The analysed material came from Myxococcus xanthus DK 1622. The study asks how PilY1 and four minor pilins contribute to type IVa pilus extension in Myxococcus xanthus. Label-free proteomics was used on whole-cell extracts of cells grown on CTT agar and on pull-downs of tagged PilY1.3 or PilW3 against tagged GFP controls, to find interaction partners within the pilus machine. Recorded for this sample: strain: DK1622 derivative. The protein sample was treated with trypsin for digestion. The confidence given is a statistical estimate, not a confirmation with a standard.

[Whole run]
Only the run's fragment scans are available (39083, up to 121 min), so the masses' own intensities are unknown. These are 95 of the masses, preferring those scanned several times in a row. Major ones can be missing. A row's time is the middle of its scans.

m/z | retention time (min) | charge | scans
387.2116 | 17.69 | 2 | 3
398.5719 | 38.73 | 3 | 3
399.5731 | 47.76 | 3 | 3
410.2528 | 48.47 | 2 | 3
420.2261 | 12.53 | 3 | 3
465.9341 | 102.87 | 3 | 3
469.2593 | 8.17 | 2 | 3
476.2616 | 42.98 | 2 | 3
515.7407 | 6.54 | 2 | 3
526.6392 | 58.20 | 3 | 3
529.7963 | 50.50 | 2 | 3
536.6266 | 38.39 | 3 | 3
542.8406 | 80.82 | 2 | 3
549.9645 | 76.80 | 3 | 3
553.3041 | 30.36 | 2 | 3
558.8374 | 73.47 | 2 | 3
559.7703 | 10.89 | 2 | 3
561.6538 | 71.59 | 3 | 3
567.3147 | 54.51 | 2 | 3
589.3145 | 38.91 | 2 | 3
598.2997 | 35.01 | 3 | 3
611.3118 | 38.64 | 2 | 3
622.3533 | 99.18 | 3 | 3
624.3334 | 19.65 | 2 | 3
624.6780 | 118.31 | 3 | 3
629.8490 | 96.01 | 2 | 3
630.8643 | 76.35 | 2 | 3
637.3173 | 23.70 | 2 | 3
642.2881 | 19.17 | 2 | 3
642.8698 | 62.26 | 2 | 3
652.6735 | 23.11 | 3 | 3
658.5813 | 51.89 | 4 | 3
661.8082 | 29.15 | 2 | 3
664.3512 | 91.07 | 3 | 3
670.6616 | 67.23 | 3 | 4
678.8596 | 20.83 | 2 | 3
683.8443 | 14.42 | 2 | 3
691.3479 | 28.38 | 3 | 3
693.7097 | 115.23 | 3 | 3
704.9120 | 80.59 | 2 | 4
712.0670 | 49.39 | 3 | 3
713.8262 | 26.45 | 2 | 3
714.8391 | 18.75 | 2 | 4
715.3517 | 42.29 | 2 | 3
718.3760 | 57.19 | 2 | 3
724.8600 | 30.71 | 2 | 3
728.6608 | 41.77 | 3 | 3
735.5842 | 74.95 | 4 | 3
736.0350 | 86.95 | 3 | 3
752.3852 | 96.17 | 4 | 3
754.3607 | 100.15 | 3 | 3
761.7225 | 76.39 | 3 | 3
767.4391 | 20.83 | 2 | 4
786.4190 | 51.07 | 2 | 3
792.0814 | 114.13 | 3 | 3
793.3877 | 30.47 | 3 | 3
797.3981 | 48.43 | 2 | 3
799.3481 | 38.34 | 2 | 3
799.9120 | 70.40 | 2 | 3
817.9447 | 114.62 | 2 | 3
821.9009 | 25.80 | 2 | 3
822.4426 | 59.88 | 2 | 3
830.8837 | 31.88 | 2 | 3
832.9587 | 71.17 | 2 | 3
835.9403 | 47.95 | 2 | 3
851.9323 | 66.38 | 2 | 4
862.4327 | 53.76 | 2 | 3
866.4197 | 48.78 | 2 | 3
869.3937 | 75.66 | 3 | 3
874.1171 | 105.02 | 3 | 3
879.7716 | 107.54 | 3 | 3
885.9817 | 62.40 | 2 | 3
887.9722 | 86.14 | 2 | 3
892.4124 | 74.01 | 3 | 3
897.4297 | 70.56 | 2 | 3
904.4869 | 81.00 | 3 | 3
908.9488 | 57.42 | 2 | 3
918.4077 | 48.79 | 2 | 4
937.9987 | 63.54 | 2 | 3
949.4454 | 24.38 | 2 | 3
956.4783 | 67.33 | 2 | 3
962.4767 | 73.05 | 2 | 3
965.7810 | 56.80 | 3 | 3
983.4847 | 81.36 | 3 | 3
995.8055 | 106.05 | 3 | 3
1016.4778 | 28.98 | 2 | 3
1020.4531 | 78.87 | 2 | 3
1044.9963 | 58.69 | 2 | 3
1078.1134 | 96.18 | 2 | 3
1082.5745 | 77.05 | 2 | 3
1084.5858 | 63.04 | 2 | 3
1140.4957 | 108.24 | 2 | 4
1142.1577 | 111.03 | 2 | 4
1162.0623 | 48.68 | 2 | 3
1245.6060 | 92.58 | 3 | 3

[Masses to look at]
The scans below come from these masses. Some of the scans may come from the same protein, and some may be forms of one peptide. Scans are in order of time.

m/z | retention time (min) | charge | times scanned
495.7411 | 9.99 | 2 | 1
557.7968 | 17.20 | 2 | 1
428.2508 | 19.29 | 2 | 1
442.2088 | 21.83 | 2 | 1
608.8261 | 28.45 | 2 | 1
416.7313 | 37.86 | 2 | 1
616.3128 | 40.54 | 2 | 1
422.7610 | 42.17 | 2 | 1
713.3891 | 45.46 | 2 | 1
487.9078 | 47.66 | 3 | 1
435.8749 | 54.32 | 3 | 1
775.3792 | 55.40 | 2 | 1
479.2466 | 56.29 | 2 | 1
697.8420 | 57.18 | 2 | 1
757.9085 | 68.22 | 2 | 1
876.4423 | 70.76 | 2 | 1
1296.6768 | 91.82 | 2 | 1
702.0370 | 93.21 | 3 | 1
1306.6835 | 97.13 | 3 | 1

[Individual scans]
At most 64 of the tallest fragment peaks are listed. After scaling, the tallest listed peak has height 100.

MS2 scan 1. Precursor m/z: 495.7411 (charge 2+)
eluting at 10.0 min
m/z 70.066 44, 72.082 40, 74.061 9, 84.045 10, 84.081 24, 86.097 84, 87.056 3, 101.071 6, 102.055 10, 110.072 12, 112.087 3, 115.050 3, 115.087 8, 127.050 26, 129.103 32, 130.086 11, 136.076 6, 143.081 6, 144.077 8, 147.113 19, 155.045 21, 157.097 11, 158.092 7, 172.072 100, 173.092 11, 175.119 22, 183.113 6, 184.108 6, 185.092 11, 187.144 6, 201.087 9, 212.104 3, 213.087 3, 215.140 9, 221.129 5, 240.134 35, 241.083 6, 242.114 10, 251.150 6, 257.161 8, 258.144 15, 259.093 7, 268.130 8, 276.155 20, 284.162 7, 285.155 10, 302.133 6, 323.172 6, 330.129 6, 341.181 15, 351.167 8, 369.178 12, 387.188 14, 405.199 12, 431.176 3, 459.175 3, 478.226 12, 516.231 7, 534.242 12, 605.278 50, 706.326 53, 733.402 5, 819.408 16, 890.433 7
Interpretation: GNLTAEEEK
Match probability: 0.99
Close rivals: none close
Ions assigned: y1 = 147.11, y2 = 276.16, y3 = 405.20, y4 = 534.24, y5 = 605.28, y6 = 706.33, y7 = 819.41, b2 = 172.07, b3 = 285.16, y1-H2O = 129.10, y1-NH3 = 130.09, y2-H2O = 258.14, y3-H2O = 387.19, y4-H2O = 516.23, b2-NH3 = 155.05, b3-NH3 = 268.13, b4-NH3 = 369.18, a2 = 144.08, a3 = 257.16, internal-TA = 173.09, internal-LT-CO = 187.14, internal-AE = 201.09, internal-LT = 215.14, internal-EE-H2O = 241.08, internal-EE = 259.09, internal-TAE = 302.13, internal-AEE = 330.13, internal-TAEE = 431.18, internal-AEEE = 459.18, imm. T = 74.06, imm. E-H2O = 84.05, imm. K-NH3 = 84.08, imm. L/I = 86.10, imm. N = 87.06, imm. E = 102.06

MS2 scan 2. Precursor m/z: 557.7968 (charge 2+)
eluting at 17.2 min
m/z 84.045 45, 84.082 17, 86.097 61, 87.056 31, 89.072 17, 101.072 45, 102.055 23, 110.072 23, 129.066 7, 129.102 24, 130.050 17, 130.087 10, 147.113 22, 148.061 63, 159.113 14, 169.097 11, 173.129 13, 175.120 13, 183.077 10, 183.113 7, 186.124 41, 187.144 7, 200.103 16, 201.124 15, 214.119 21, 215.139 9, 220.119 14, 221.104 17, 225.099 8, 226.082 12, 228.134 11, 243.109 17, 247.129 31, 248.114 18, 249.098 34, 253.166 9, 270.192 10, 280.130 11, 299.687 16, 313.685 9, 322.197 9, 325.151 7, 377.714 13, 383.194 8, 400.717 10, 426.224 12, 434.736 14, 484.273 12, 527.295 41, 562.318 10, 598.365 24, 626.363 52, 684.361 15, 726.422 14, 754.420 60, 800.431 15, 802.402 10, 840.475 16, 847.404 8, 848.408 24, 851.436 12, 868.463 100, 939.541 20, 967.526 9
Interpretation: IREQVQNVE
Match probability: 0.99
Close rivals: none close
Ions assigned: y1 = 148.06, y2 = 247.13, b2 = 270.19, b4 = 527.30, b5 = 626.36, b5++ = 313.69, b6 = 754.42, b6++ = 377.71, b7 = 868.46, b7++ = 434.74, b8 = 967.53, b8++ = 484.27, y1-H2O = 130.05, b2-NH3 = 253.17, b7-NH3 = 851.44, b7-NH3++ = 426.22, a5 = 598.37, a6 = 726.42, a7 = 840.48, a8 = 939.54, imm. E-H2O = 84.05, imm. L/I = 86.10, imm. N = 87.06, imm. Q = 101.07, imm. E = 102.06

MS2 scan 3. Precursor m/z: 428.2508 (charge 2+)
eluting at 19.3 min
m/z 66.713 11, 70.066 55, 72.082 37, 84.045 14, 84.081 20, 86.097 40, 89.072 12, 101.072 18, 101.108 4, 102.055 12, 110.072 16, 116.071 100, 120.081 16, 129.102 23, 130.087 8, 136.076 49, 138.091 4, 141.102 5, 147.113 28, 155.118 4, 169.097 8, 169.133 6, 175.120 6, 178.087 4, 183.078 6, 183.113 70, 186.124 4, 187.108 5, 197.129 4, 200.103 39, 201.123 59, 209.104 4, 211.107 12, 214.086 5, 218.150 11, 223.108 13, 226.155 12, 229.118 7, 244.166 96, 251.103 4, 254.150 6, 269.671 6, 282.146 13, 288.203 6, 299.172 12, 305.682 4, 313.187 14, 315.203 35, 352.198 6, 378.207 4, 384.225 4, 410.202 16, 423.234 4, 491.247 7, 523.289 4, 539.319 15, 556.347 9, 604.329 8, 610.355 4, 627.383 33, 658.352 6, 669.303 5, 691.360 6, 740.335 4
Interpretation: EVAQLAPK
Match probability: 0.99
Close rivals: none close
Ions assigned: y1 = 147.11, y2 = 244.17, y3 = 315.20, y5 = 556.35, y6 = 627.38, b2 = 229.12, y1-H2O = 129.10, y1-NH3 = 130.09, y2-H2O = 226.16, y5-NH3 = 539.32, y6-NH3 = 610.36, y6-NH3++ = 305.68, b2-H2O = 211.11, b3-H2O = 282.15, b4-H2O = 410.20, b5-H2O = 523.29, a1 = 102.06, a2 = 201.12, internal-AP-CO = 141.10, internal-AP = 169.10, internal-AQ = 200.10, internal-VAQ = 299.17, internal-AQL = 313.19, internal-AQLA = 384.23, imm. P = 70.07, imm. V = 72.08, imm. E-H2O = 84.05, imm. K-NH3 = 84.08, imm. L/I = 86.10, imm. Q = 101.07, imm. K = 101.11

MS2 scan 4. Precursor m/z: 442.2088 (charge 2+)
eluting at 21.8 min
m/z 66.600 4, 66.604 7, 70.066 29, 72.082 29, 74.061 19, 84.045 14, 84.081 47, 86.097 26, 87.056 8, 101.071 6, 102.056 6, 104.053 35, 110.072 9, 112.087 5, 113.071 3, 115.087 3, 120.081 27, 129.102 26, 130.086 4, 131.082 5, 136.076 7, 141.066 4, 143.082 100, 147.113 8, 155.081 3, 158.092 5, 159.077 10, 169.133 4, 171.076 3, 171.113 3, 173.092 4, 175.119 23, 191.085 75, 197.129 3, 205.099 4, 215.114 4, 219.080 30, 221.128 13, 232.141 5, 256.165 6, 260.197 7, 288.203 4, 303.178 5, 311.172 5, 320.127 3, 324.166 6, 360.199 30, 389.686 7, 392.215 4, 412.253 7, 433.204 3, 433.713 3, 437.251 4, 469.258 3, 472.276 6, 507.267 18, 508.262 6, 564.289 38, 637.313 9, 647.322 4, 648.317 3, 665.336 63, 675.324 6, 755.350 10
Interpretation: SMTGFGAGR
Match probability: 0.99
Close rivals: none close
Ions assigned: y1 = 175.12, y2 = 232.14, y3 = 303.18, y4 = 360.20, y5 = 507.27, y6 = 564.29, y7 = 665.34, b2 = 219.08, b3 = 320.13, y1-NH3 = 158.09, y2-NH3 = 215.11, y7-H2O = 647.32, y7-H2O++ = 324.17, y8-H2O++ = 389.69, a2 = 191.09, p-H2O++ = 433.20, internal-TG-CO = 131.08, internal-TG-H2O = 141.07, internal-TG = 159.08, internal-GF = 205.10, imm. T = 74.06, imm. M = 104.05, imm. R-NH3 = 112.09, imm. F = 120.08

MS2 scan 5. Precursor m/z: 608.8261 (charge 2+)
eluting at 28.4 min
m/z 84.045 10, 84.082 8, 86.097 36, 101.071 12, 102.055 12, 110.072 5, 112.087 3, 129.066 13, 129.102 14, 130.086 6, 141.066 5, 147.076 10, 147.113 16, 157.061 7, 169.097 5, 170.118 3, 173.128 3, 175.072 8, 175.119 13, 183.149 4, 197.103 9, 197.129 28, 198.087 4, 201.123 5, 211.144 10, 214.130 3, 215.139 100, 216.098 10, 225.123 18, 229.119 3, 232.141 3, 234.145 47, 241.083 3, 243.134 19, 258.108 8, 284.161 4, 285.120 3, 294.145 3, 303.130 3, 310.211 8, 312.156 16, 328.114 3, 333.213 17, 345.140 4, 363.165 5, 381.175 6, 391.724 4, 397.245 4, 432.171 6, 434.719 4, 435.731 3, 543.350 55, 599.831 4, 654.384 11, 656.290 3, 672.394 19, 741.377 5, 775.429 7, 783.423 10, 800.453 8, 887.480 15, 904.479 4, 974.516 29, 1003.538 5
Interpretation: ELSSQEPLVSK
Match probability: 0.99
Close rivals: none close
Ions assigned: y1 = 147.11, y2 = 234.15, y3 = 333.21, y5 = 543.35, y6 = 672.39, y7 = 800.45, y8 = 887.48, y9 = 974.52, b2 = 243.13, y1-H2O = 129.10, y1-NH3 = 130.09, y6-H2O = 654.38, y7-NH3 = 783.42, y7-H2O++ = 391.72, y8-NH3++ = 435.73, b2-H2O = 225.12, b3-H2O = 312.16, b6-H2O = 656.29, a1 = 102.06, a2 = 215.14, internal-SS-CO = 147.08, internal-SS-H2O = 157.06, internal-LS-CO = 173.13, internal-SS = 175.07, internal-PL-CO = 183.15, internal-SQ-H2O = 198.09, internal-LS = 201.12, internal-PL = 211.14, internal-SQ = 216.10, internal-QE = 258.11, internal-SSQ-H2O = 285.12, internal-SSQ = 303.13, internal-PLV = 310.21, internal-SQE = 345.14, internal-PLVS = 397.25, internal-SSQE = 432.17, imm. E-H2O = 84.05, imm. K-NH3 = 84.08, imm. L/I = 86.10, imm. Q = 101.07

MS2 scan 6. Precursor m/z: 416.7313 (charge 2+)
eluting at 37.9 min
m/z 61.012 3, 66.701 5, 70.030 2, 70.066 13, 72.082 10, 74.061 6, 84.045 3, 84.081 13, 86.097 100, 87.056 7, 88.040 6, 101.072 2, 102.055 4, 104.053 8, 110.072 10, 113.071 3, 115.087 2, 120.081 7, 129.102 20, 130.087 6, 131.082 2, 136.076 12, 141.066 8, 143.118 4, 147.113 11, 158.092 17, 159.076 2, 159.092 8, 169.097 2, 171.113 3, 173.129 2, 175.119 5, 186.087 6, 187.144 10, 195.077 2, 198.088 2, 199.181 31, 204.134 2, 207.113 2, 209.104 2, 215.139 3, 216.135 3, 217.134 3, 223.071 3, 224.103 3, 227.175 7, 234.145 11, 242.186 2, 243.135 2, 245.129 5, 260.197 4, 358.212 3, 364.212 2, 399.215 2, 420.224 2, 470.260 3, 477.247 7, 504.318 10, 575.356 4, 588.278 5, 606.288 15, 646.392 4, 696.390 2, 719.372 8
Interpretation: LLEGWSK
Match probability: 0.99
Close rivals: none close
Ions assigned: y1 = 147.11, y2 = 234.15, y3 = 420.22, y4 = 477.25, y5 = 606.29, y6 = 719.37, b2 = 227.18, y1-H2O = 129.10, y1-NH3 = 130.09, y2-H2O = 216.14, y5-H2O = 588.28, a2 = 199.18, internal-LE-CO = 215.14, internal-LE = 243.14, imm. E-H2O = 84.05, imm. K-NH3 = 84.08, imm. L/I = 86.10, imm. E = 102.06, imm. W = 159.09

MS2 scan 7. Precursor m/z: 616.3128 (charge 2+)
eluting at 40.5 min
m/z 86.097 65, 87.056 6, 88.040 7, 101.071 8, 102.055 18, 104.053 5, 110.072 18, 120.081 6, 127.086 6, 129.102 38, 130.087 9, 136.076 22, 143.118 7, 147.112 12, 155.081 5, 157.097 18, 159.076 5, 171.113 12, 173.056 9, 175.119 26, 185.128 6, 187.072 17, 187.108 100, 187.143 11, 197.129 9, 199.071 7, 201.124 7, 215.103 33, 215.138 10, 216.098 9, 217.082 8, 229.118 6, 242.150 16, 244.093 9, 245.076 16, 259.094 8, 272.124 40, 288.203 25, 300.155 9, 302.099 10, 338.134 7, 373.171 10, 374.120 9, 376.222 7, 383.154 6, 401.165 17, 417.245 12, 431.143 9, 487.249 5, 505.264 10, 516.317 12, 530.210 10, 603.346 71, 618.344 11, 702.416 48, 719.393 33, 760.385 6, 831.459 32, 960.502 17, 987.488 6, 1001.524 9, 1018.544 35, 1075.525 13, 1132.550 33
Interpretation: VGDEEVSVELR
Match probability: 0.99
Close rivals: none close
Ions assigned: y1 = 175.12, y2 = 288.20, y3 = 417.25, y4 = 516.32, y5 = 603.35, y6 = 702.42, y7 = 831.46, y8 = 960.50, y9 = 1075.53, y10 = 1132.55, b2 = 157.10, b3 = 272.12, b4 = 401.17, b5 = 530.21, b4-H2O = 383.15, a2 = 129.10, a4 = 373.17, internal-GD = 173.06, internal-VS = 187.11, internal-EV-CO = 201.12, internal-DE-CO = 217.08, internal-EV = 229.12, internal-DE = 245.08, internal-EE = 259.09, internal-GDE = 302.10, internal-DEE = 374.12, internal-GDEE = 431.14, imm. L/I = 86.10, imm. D = 88.04, imm. E = 102.06
Likely also present: DVGEITLEQTK, charge 2, m/z 616.82; its peaks: y1 = 147.11, b2 = 215.10, y3 = 376.22, y4 = 505.26, y5 = 618.34, y6 = 719.39, y9 = 1018.54

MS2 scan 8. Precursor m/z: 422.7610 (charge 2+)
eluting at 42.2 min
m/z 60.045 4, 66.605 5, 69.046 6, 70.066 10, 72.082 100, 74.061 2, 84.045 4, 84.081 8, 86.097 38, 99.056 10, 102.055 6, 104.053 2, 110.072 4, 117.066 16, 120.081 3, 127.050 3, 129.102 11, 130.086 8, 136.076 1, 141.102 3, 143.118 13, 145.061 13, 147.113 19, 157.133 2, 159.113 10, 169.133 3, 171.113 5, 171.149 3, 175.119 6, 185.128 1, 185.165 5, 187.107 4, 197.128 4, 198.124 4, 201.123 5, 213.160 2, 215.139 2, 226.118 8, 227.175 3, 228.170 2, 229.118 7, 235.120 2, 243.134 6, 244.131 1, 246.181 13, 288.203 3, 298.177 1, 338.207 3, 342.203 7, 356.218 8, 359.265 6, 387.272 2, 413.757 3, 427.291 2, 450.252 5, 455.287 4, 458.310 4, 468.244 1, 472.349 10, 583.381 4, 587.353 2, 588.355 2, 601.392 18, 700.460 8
Interpretation: GSVELLVK
Match probability: 0.99
Close rivals: none close
Ions assigned: y1 = 147.11, y2 = 246.18, y3 = 359.27, y4 = 472.35, y5 = 601.39, y6 = 700.46, b2 = 145.06, b3 = 244.13, y1-H2O = 129.10, y1-NH3 = 130.09, y2-H2O = 228.17, y5-H2O = 583.38, b2-H2O = 127.05, b3-H2O = 226.12, b5-H2O = 468.24, a2 = 117.07, p-H2O++ = 413.76, internal-SV-CO = 159.11, internal-LV-CO = 185.17, internal-SV = 187.11, internal-VE-CO = 201.12, internal-LV = 213.16, internal-EL-CO = 215.14, internal-LL = 227.18, internal-VE = 229.12, internal-EL = 243.13, internal-ELL-H2O = 338.21, internal-VEL = 342.20, internal-ELL = 356.22, internal-VELL = 455.29, imm. S = 60.05, imm. V = 72.08, imm. E-H2O = 84.05, imm. K-NH3 = 84.08, imm. L/I = 86.10, imm. E = 102.06

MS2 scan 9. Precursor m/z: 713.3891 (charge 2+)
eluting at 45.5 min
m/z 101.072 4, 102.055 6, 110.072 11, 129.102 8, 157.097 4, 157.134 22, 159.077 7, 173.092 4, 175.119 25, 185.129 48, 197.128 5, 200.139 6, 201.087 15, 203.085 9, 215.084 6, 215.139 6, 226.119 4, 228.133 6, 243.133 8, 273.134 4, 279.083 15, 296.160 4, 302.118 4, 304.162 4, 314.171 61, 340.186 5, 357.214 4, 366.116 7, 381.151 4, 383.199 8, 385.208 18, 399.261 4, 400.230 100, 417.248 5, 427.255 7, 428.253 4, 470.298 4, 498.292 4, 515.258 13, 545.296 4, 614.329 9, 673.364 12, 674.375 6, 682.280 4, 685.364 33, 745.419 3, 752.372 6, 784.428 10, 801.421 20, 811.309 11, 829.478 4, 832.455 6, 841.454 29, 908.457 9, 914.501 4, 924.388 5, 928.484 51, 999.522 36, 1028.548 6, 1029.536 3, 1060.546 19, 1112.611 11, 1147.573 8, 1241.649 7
Interpretation: IAELASGVAVDPQR
Match probability: 0.99
Close rivals: none close
Ions assigned: y1 = 175.12, y3 = 400.23, y4 = 515.26, y5 = 614.33, y6 = 685.36, y7 = 784.43, y8 = 841.45, y9 = 928.48, y10 = 999.52, y11 = 1112.61, y12 = 1241.65, b2 = 185.13, b3 = 314.17, b4 = 427.26, b5 = 498.29, b3-H2O = 296.16, a2 = 157.13, a4 = 399.26, a5 = 470.30, internal-GV-CO = 129.10, internal-GV = 157.10, internal-AS = 159.08, internal-AE-CO = 173.09, internal-AE = 201.09, internal-EL-CO = 215.14, internal-PQ = 226.12, internal-GVA = 228.13, internal-EL = 243.13, internal-AELA = 385.21, imm. Q = 101.07, imm. E = 102.06

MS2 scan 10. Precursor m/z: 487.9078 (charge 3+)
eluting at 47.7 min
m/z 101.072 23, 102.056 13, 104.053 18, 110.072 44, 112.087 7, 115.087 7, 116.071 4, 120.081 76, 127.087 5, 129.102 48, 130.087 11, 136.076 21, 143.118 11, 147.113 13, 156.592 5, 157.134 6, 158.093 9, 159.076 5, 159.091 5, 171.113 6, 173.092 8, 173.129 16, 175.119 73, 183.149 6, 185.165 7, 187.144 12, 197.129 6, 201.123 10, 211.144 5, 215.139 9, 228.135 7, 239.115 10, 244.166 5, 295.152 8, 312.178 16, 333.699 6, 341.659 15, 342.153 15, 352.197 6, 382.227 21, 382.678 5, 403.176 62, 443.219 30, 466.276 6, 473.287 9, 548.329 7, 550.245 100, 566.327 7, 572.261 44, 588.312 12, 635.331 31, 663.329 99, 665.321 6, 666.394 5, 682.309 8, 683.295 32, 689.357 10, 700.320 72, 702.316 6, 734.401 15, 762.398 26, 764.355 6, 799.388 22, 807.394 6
Interpretation: RMDFLVQEMHR
Match probability: 0.99
Close rivals: none close
Ions assigned: y1 = 175.12, y2 = 312.18, y2++ = 156.59, y3 = 443.22, y4 = 572.26, y5 = 700.32, y6 = 799.39, b3 = 403.18, b4 = 550.25, b5 = 663.33, b6 = 762.40, y1-NH3 = 158.09, y2-NH3 = 295.15, y5-H2O = 682.31, y5-NH3 = 683.30, y5-H2O++ = 341.66, y5-NH3++ = 342.15, a5 = 635.33, a6 = 734.40, internal-VQ = 228.14, imm. Q = 101.07, imm. E = 102.06, imm. M = 104.05, imm. H = 110.07, imm. R-NH3 = 112.09, imm. F = 120.08

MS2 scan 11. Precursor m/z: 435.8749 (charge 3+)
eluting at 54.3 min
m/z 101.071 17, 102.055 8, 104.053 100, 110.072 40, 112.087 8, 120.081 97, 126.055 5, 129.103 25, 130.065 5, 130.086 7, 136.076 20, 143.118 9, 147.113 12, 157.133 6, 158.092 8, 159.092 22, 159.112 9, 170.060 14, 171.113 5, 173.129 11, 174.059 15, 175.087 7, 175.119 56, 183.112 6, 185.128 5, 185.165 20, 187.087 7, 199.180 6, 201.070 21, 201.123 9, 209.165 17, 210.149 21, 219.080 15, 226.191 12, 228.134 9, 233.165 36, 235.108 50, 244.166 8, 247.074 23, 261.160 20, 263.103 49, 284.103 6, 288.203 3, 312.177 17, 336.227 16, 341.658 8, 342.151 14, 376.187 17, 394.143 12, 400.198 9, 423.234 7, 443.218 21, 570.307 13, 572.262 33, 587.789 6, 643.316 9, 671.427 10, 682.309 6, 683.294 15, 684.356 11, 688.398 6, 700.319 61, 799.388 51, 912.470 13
Relative to scan 10, this peptide measures about 156.10 Da lighter. Shared peaks include scan 10's y1, y2, y3, y4, y5 and y6. Moved by the same mass: that scan's b3 to 247.07 (b2 here), b4 to 394.14 (b3 here).
Interpretation: MDFLVQEMHR
Match probability: 0.99
Close rivals: none close
Ions assigned: y1 = 175.12, y2 = 312.18, y3 = 443.22, y4 = 572.26, y5 = 700.32, y6 = 799.39, y6++ = 400.20, y7 = 912.47, y9++ = 587.79, b2 = 247.07, b3 = 394.14, y1-NH3 = 158.09, y5-H2O = 682.31, y5-NH3 = 683.29, y5-H2O++ = 341.66, y5-NH3++ = 342.15, a2 = 219.08, internal-VQ = 228.13, internal-FL-CO = 233.17, internal-DF-CO = 235.11, internal-FL = 261.16, internal-DF = 263.10, internal-DFL = 376.19, imm. Q = 101.07, imm. E = 102.06, imm. M = 104.05, imm. H = 110.07, imm. R-NH3 = 112.09, imm. F = 120.08

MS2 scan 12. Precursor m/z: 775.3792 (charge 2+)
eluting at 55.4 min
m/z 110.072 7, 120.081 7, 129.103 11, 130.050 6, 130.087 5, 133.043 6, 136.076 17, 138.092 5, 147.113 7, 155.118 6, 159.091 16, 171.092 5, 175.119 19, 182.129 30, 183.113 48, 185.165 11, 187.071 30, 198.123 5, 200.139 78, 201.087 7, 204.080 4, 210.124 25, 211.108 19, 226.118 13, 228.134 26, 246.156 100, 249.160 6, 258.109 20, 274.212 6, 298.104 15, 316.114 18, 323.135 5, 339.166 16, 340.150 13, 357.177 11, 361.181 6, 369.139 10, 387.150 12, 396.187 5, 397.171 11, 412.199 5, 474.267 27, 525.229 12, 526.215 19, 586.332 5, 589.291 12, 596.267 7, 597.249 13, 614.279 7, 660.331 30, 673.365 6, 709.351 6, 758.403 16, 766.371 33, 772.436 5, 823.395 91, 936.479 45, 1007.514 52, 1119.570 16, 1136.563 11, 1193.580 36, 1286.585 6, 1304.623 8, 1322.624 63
Interpretation: QVEGEAIYADLDAR
Match probability: 0.99
Close rivals: none close
Ions assigned: y1 = 175.12, y2 = 246.16, y3 = 361.18, y4 = 474.27, y5 = 589.29, y6 = 660.33, y7 = 823.40, y7++ = 412.20, y8 = 936.48, y9 = 1007.51, y10 = 1136.56, y11 = 1193.58, y12 = 1322.62, b2 = 228.13, b3 = 357.18, b6 = 614.28, b2-H2O = 210.12, b2-NH3 = 211.11, b3-H2O = 339.17, b3-NH3 = 340.15, b4-H2O = 396.19, b4-NH3 = 397.17, b5-H2O = 525.23, b5-NH3 = 526.22, b6-H2O = 596.27, b6-NH3 = 597.25, b7-H2O = 709.35, b12-H2O = 1286.59, a2 = 200.14, p-H2O++ = 766.37, internal-EG = 187.07, internal-EA = 201.09, internal-GEA = 258.11, internal-EGE-H2O = 298.10, internal-EGE = 316.11, internal-EGEA = 387.15, imm. Y = 136.08

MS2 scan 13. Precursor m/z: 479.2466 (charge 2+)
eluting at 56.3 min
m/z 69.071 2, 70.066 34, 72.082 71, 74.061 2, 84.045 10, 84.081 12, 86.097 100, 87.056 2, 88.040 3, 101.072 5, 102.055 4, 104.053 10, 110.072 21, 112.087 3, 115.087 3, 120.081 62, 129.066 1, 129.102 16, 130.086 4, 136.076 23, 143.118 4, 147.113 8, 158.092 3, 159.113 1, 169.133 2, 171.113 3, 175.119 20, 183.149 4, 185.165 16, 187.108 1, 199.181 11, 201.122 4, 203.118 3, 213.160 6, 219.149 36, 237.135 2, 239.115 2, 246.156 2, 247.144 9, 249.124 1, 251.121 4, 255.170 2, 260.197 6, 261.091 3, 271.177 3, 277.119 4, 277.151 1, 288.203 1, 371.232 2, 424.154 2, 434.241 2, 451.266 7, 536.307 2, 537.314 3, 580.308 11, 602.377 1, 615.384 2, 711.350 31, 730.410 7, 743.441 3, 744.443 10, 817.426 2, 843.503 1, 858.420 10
Interpretation: VFMEYLR
Match probability: 0.99
Close rivals: none close
Ions assigned: y1 = 175.12, y2 = 288.20, y3 = 451.27, y4 = 580.31, y5 = 711.35, y6 = 858.42, b2 = 247.14, y1-NH3 = 158.09, y2-NH3 = 271.18, y3-NH3 = 434.24, a2 = 219.15, internal-ME = 261.09, internal-MEY = 424.15, imm. V = 72.08, imm. E-H2O = 84.05, imm. L/I = 86.10, imm. E = 102.06, imm. M = 104.05, imm. R-NH3 = 112.09, imm. F = 120.08, imm. Y = 136.08

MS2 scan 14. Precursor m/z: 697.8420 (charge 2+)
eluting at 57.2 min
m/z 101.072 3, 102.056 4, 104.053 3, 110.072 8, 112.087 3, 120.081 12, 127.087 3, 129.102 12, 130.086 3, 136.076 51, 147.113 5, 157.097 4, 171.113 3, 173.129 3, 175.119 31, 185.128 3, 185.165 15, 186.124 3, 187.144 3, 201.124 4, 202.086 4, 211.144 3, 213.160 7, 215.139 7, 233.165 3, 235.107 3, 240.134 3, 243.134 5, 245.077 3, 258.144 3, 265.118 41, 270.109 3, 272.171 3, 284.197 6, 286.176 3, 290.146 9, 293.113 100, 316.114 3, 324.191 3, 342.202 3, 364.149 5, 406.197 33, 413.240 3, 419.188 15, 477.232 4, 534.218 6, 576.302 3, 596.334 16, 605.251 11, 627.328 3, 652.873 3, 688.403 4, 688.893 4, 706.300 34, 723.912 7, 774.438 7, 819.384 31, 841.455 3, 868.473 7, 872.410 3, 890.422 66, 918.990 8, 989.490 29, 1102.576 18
Interpretation: YELVALTADEDR
Match probability: 0.99
Close rivals: none close
Ions assigned: y1 = 175.12, y2 = 290.15, y3 = 419.19, y4 = 534.22, y5 = 605.25, y6 = 706.30, y7 = 819.38, y8 = 890.42, y9 = 989.49, y10 = 1102.58, b2 = 293.11, b3 = 406.20, b5 = 576.30, y8-H2O = 872.41, a2 = 265.12, internal-VA = 171.11, internal-AL = 185.13, internal-LV-CO = 185.17, internal-LT-CO = 187.14, internal-LV = 213.16, internal-LT = 215.14, internal-EL = 243.13, internal-DE = 245.08, internal-LVA = 284.20, internal-ALT = 286.18, internal-ADE = 316.11, internal-ELV-H2O = 324.19, internal-ELV = 342.20, internal-ELVA = 413.24, imm. E = 102.06, imm. R-NH3 = 112.09, imm. Y = 136.08

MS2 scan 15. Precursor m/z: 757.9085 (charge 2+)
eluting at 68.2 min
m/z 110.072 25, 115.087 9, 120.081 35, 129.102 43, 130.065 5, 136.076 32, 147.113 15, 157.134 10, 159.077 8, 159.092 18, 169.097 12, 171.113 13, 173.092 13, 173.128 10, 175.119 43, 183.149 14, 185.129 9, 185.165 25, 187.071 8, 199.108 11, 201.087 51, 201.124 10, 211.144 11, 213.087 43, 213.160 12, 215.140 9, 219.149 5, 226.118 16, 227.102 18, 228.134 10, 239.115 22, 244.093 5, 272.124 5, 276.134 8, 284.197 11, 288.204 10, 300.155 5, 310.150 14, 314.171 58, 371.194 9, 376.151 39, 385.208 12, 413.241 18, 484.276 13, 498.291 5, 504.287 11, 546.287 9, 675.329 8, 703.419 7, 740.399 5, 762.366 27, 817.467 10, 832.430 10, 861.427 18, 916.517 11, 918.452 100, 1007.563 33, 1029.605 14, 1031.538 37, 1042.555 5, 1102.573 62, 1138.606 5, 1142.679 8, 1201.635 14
Interpretation: AELVALGVSEEELR
Match probability: 0.99
Close rivals: none close
Ions assigned: y1 = 175.12, y2 = 288.20, y4 = 546.29, y5 = 675.33, y6 = 762.37, y7 = 861.43, y8 = 918.45, y9 = 1031.54, y10 = 1102.57, y11 = 1201.64, b2 = 201.09, b3 = 314.17, b4 = 413.24, b5 = 484.28, a2 = 173.09, internal-AL-CO = 157.13, internal-VA = 171.11, internal-AL = 185.13, internal-LV-CO = 185.17, internal-LV = 213.16, internal-LVA = 284.20

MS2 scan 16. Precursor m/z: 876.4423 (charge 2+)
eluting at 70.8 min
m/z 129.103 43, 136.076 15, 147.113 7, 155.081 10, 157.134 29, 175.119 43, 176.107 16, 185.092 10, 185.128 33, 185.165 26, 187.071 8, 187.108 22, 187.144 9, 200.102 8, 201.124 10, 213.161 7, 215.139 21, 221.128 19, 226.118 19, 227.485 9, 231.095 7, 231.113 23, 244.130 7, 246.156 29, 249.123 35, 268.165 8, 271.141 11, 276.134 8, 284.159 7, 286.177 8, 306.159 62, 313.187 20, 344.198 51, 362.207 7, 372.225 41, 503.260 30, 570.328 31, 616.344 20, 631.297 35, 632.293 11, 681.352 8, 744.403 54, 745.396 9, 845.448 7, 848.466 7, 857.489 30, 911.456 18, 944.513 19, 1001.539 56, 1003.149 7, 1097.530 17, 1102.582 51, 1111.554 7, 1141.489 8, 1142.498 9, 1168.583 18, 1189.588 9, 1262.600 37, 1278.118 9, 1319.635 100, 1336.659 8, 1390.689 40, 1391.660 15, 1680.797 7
Interpretation: FTLAGC[Carbamidomethyl]TGSLGALGAEAR
Match probability: 0.99
Close rivals: none close
Ions assigned: y1 = 175.12, y2 = 246.16, y5 = 503.26, y6 = 616.34, y8 = 744.40, y9 = 857.49, y10 = 944.51, y11 = 1001.54, y12 = 1102.58, y13 = 1262.60, y14 = 1319.64, y15 = 1390.69, b2 = 249.12, b3 = 362.21, b2-H2O = 231.11, b3-H2O = 344.20, b6-H2O = 632.29, a2 = 221.13, internal-LA-CO = 157.13, internal-LA = 185.13, internal-TL-CO = 187.14, internal-SL = 201.12, internal-TL = 215.14, internal-TLA-H2O = 268.17, internal-TLA = 286.18, internal-ALGA = 313.19

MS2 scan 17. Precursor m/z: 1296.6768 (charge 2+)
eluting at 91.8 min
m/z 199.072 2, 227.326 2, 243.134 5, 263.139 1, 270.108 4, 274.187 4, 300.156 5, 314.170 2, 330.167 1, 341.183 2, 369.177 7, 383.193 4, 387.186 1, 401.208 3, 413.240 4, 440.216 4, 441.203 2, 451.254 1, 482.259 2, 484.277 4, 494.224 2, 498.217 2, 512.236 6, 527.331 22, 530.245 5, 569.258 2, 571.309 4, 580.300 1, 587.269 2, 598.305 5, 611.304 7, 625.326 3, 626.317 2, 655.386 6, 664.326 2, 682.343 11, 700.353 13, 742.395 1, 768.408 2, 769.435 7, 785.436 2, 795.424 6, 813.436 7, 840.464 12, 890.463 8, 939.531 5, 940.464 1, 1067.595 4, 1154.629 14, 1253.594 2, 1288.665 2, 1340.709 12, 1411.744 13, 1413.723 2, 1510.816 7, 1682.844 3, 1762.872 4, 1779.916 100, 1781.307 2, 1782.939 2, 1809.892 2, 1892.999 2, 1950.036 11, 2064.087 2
Interpretation: ELASELGLPGDVAWSQVANQPGVVR
Match probability: 0.99
Close rivals: none close
Ions assigned: y2 = 274.19, y5 = 527.33, y6 = 655.39, y7 = 769.44, y8 = 840.46, y9 = 939.53, y10 = 1067.60, y11 = 1154.63, y12 = 1340.71, y13 = 1411.74, y14 = 1510.82, y17 = 1779.92, y17++ = 890.46, y18 = 1893.00, y19 = 1950.04, b2 = 243.13, b3 = 314.17, b4 = 401.21, b5 = 530.25, b7 = 700.35, b8 = 813.44, y17-NH3 = 1762.87, b4-H2O = 383.19, b5-H2O = 512.24, b6-H2O = 625.33, b7-H2O = 682.34, b8-H2O = 795.42, a8 = 785.44, internal-PGD = 270.11, internal-ELG = 300.16, internal-SEL = 330.17, internal-PGDV = 369.18, internal-SELG = 387.19, internal-ELGL = 413.24, internal-PGDVA = 440.22

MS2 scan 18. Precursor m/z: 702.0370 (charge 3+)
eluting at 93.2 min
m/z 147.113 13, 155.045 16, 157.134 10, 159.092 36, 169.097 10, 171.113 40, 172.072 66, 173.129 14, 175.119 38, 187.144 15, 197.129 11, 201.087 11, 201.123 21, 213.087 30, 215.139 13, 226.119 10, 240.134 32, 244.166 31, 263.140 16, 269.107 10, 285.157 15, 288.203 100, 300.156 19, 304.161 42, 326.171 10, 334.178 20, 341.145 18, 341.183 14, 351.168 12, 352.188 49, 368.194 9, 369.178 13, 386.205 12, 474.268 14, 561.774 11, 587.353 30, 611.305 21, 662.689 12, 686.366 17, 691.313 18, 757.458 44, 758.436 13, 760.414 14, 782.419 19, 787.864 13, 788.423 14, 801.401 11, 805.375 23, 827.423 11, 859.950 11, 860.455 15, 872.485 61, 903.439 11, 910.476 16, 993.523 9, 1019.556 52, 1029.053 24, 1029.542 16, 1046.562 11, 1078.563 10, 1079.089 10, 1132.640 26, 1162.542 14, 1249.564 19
Interpretation: GNLTAEEEKLFDGLLADLR
Match probability: 0.99
Close rivals: none close
Ions assigned: y1 = 175.12, y2 = 288.20, y4 = 474.27, y5 = 587.35, y7 = 757.46, y8 = 872.49, y9 = 1019.56, y10 = 1132.64, y15++ = 859.95, y16++ = 910.48, b2 = 172.07, b3 = 285.16, b4 = 386.21, b2-NH3 = 155.05, b4-H2O = 368.19, b4-NH3 = 369.18, internal-LAD = 300.16, y15++ isotope = 860.46

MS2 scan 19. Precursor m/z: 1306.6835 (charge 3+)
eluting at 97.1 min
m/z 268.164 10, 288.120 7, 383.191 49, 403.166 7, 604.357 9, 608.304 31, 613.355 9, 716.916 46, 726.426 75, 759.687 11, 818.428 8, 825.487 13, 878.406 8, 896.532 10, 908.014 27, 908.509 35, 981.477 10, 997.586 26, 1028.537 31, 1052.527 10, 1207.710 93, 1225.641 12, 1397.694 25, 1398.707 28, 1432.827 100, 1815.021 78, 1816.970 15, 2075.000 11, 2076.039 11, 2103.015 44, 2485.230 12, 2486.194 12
Interpretation: LELDNADGQLRPGMSASAYIPLGDPGAPITAVPAAALQR selected as M+1
Match probability: 0.60
Close rivals: none close
Ions assigned: y7 = 726.43, y8 = 825.49, y9 = 896.53, y10 = 997.59, y12 = 1207.71, y12++ = 604.36, y15 = 1432.83, y15++ = 716.92, y19 = 1815.02, y19++ = 908.01, b11 = 1225.64, b17++ = 878.41, b20 = 2103.02, b24 = 2485.23, internal-PLG = 268.16, internal-PLGD = 383.19, y19++ isotope = 908.51

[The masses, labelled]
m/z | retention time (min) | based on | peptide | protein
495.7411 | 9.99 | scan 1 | GNLTAEEEK | DUF1844 domain-containing protein (Q1D280)
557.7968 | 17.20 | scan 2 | IREQVQNVE | YicC family protein (Q1D3A5)
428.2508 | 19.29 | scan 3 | EVAQLAPK | YicC family protein (Q1D3A5)
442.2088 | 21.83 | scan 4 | SMTGFGAGR | YicC family protein (Q1D3A5)
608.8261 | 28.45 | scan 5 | ELSSQEPLVSK | YicC family protein (Q1D3A5)
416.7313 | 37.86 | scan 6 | LLEGWSK | YicC family protein (Q1D3A5)
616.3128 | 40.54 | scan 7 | VGDEEVSVELR | YicC family protein (Q1D3A5)
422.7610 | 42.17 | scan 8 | GSVELLVK | YicC family protein (Q1D3A5)
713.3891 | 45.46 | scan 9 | IAELASGVAVDPQR | YicC family protein (Q1D3A5)
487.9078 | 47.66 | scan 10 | RMDFLVQEMHR | YicC family protein (Q1D3A5)
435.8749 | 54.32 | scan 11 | MDFLVQEMHR | YicC family protein (Q1D3A5)
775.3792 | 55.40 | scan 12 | QVEGEAIYADLDAR | YicC family protein (Q1D3A5)
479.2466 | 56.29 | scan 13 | VFMEYLR | SnoaL-like domain-containing protein (Q1D9P4)
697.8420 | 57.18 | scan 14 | YELVALTADEDR | SnoaL-like domain-containing protein (Q1D9P4)
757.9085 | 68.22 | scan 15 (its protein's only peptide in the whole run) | AELVALGVSEEELR | Heavy metal efflux transporter, RND family, MFP subunit (Q1DDM8) (rests on one peptide)
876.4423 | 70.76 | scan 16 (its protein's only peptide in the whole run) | FTLAGC[Carbamidomethyl]TGSLGALGAEAR | Peroxiredoxin (Q1D2E6) (rests on one peptide)
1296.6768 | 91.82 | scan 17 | ELASELGLPGDVAWSQVANQPGVVR | YicC family protein (Q1D3A5)
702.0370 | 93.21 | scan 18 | GNLTAEEEKLFDGLLADLR | DUF1844 domain-containing protein (Q1D280)
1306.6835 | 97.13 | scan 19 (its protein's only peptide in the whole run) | LELDNADGQLRPGMSASAYIPLGDPGAPITAVPAAALQR selected as M+1 (uncertain) | Heavy metal efflux transporter, RND family, MFP subunit (Q1DDM8), if the peptide is right (rests on one peptide)

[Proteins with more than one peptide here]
- Scans 1 and 18: 2 peptides of DUF1844 domain-containing protein (MXAN_5089, Q1D280). These scans cover residues 77-95 of its 104 residues.
- Scans 2, 3, 4, 5, 6, 7, 8, 9, 10, 11, 12 and 17: 12 peptides of YicC family protein (MXAN_4706, Q1D3A5). These scans cover residues 4-12, 15-25, 41-51, 60-67, 94-118, 149-162, 165-179, 192-205, 246-256 and 284-292 of its 292 residues.
- Scans 13 and 14: 2 peptides of SnoaL-like domain-containing protein (MXAN_2409, Q1D9P4). These scans cover residues 73-91 of its 120 residues.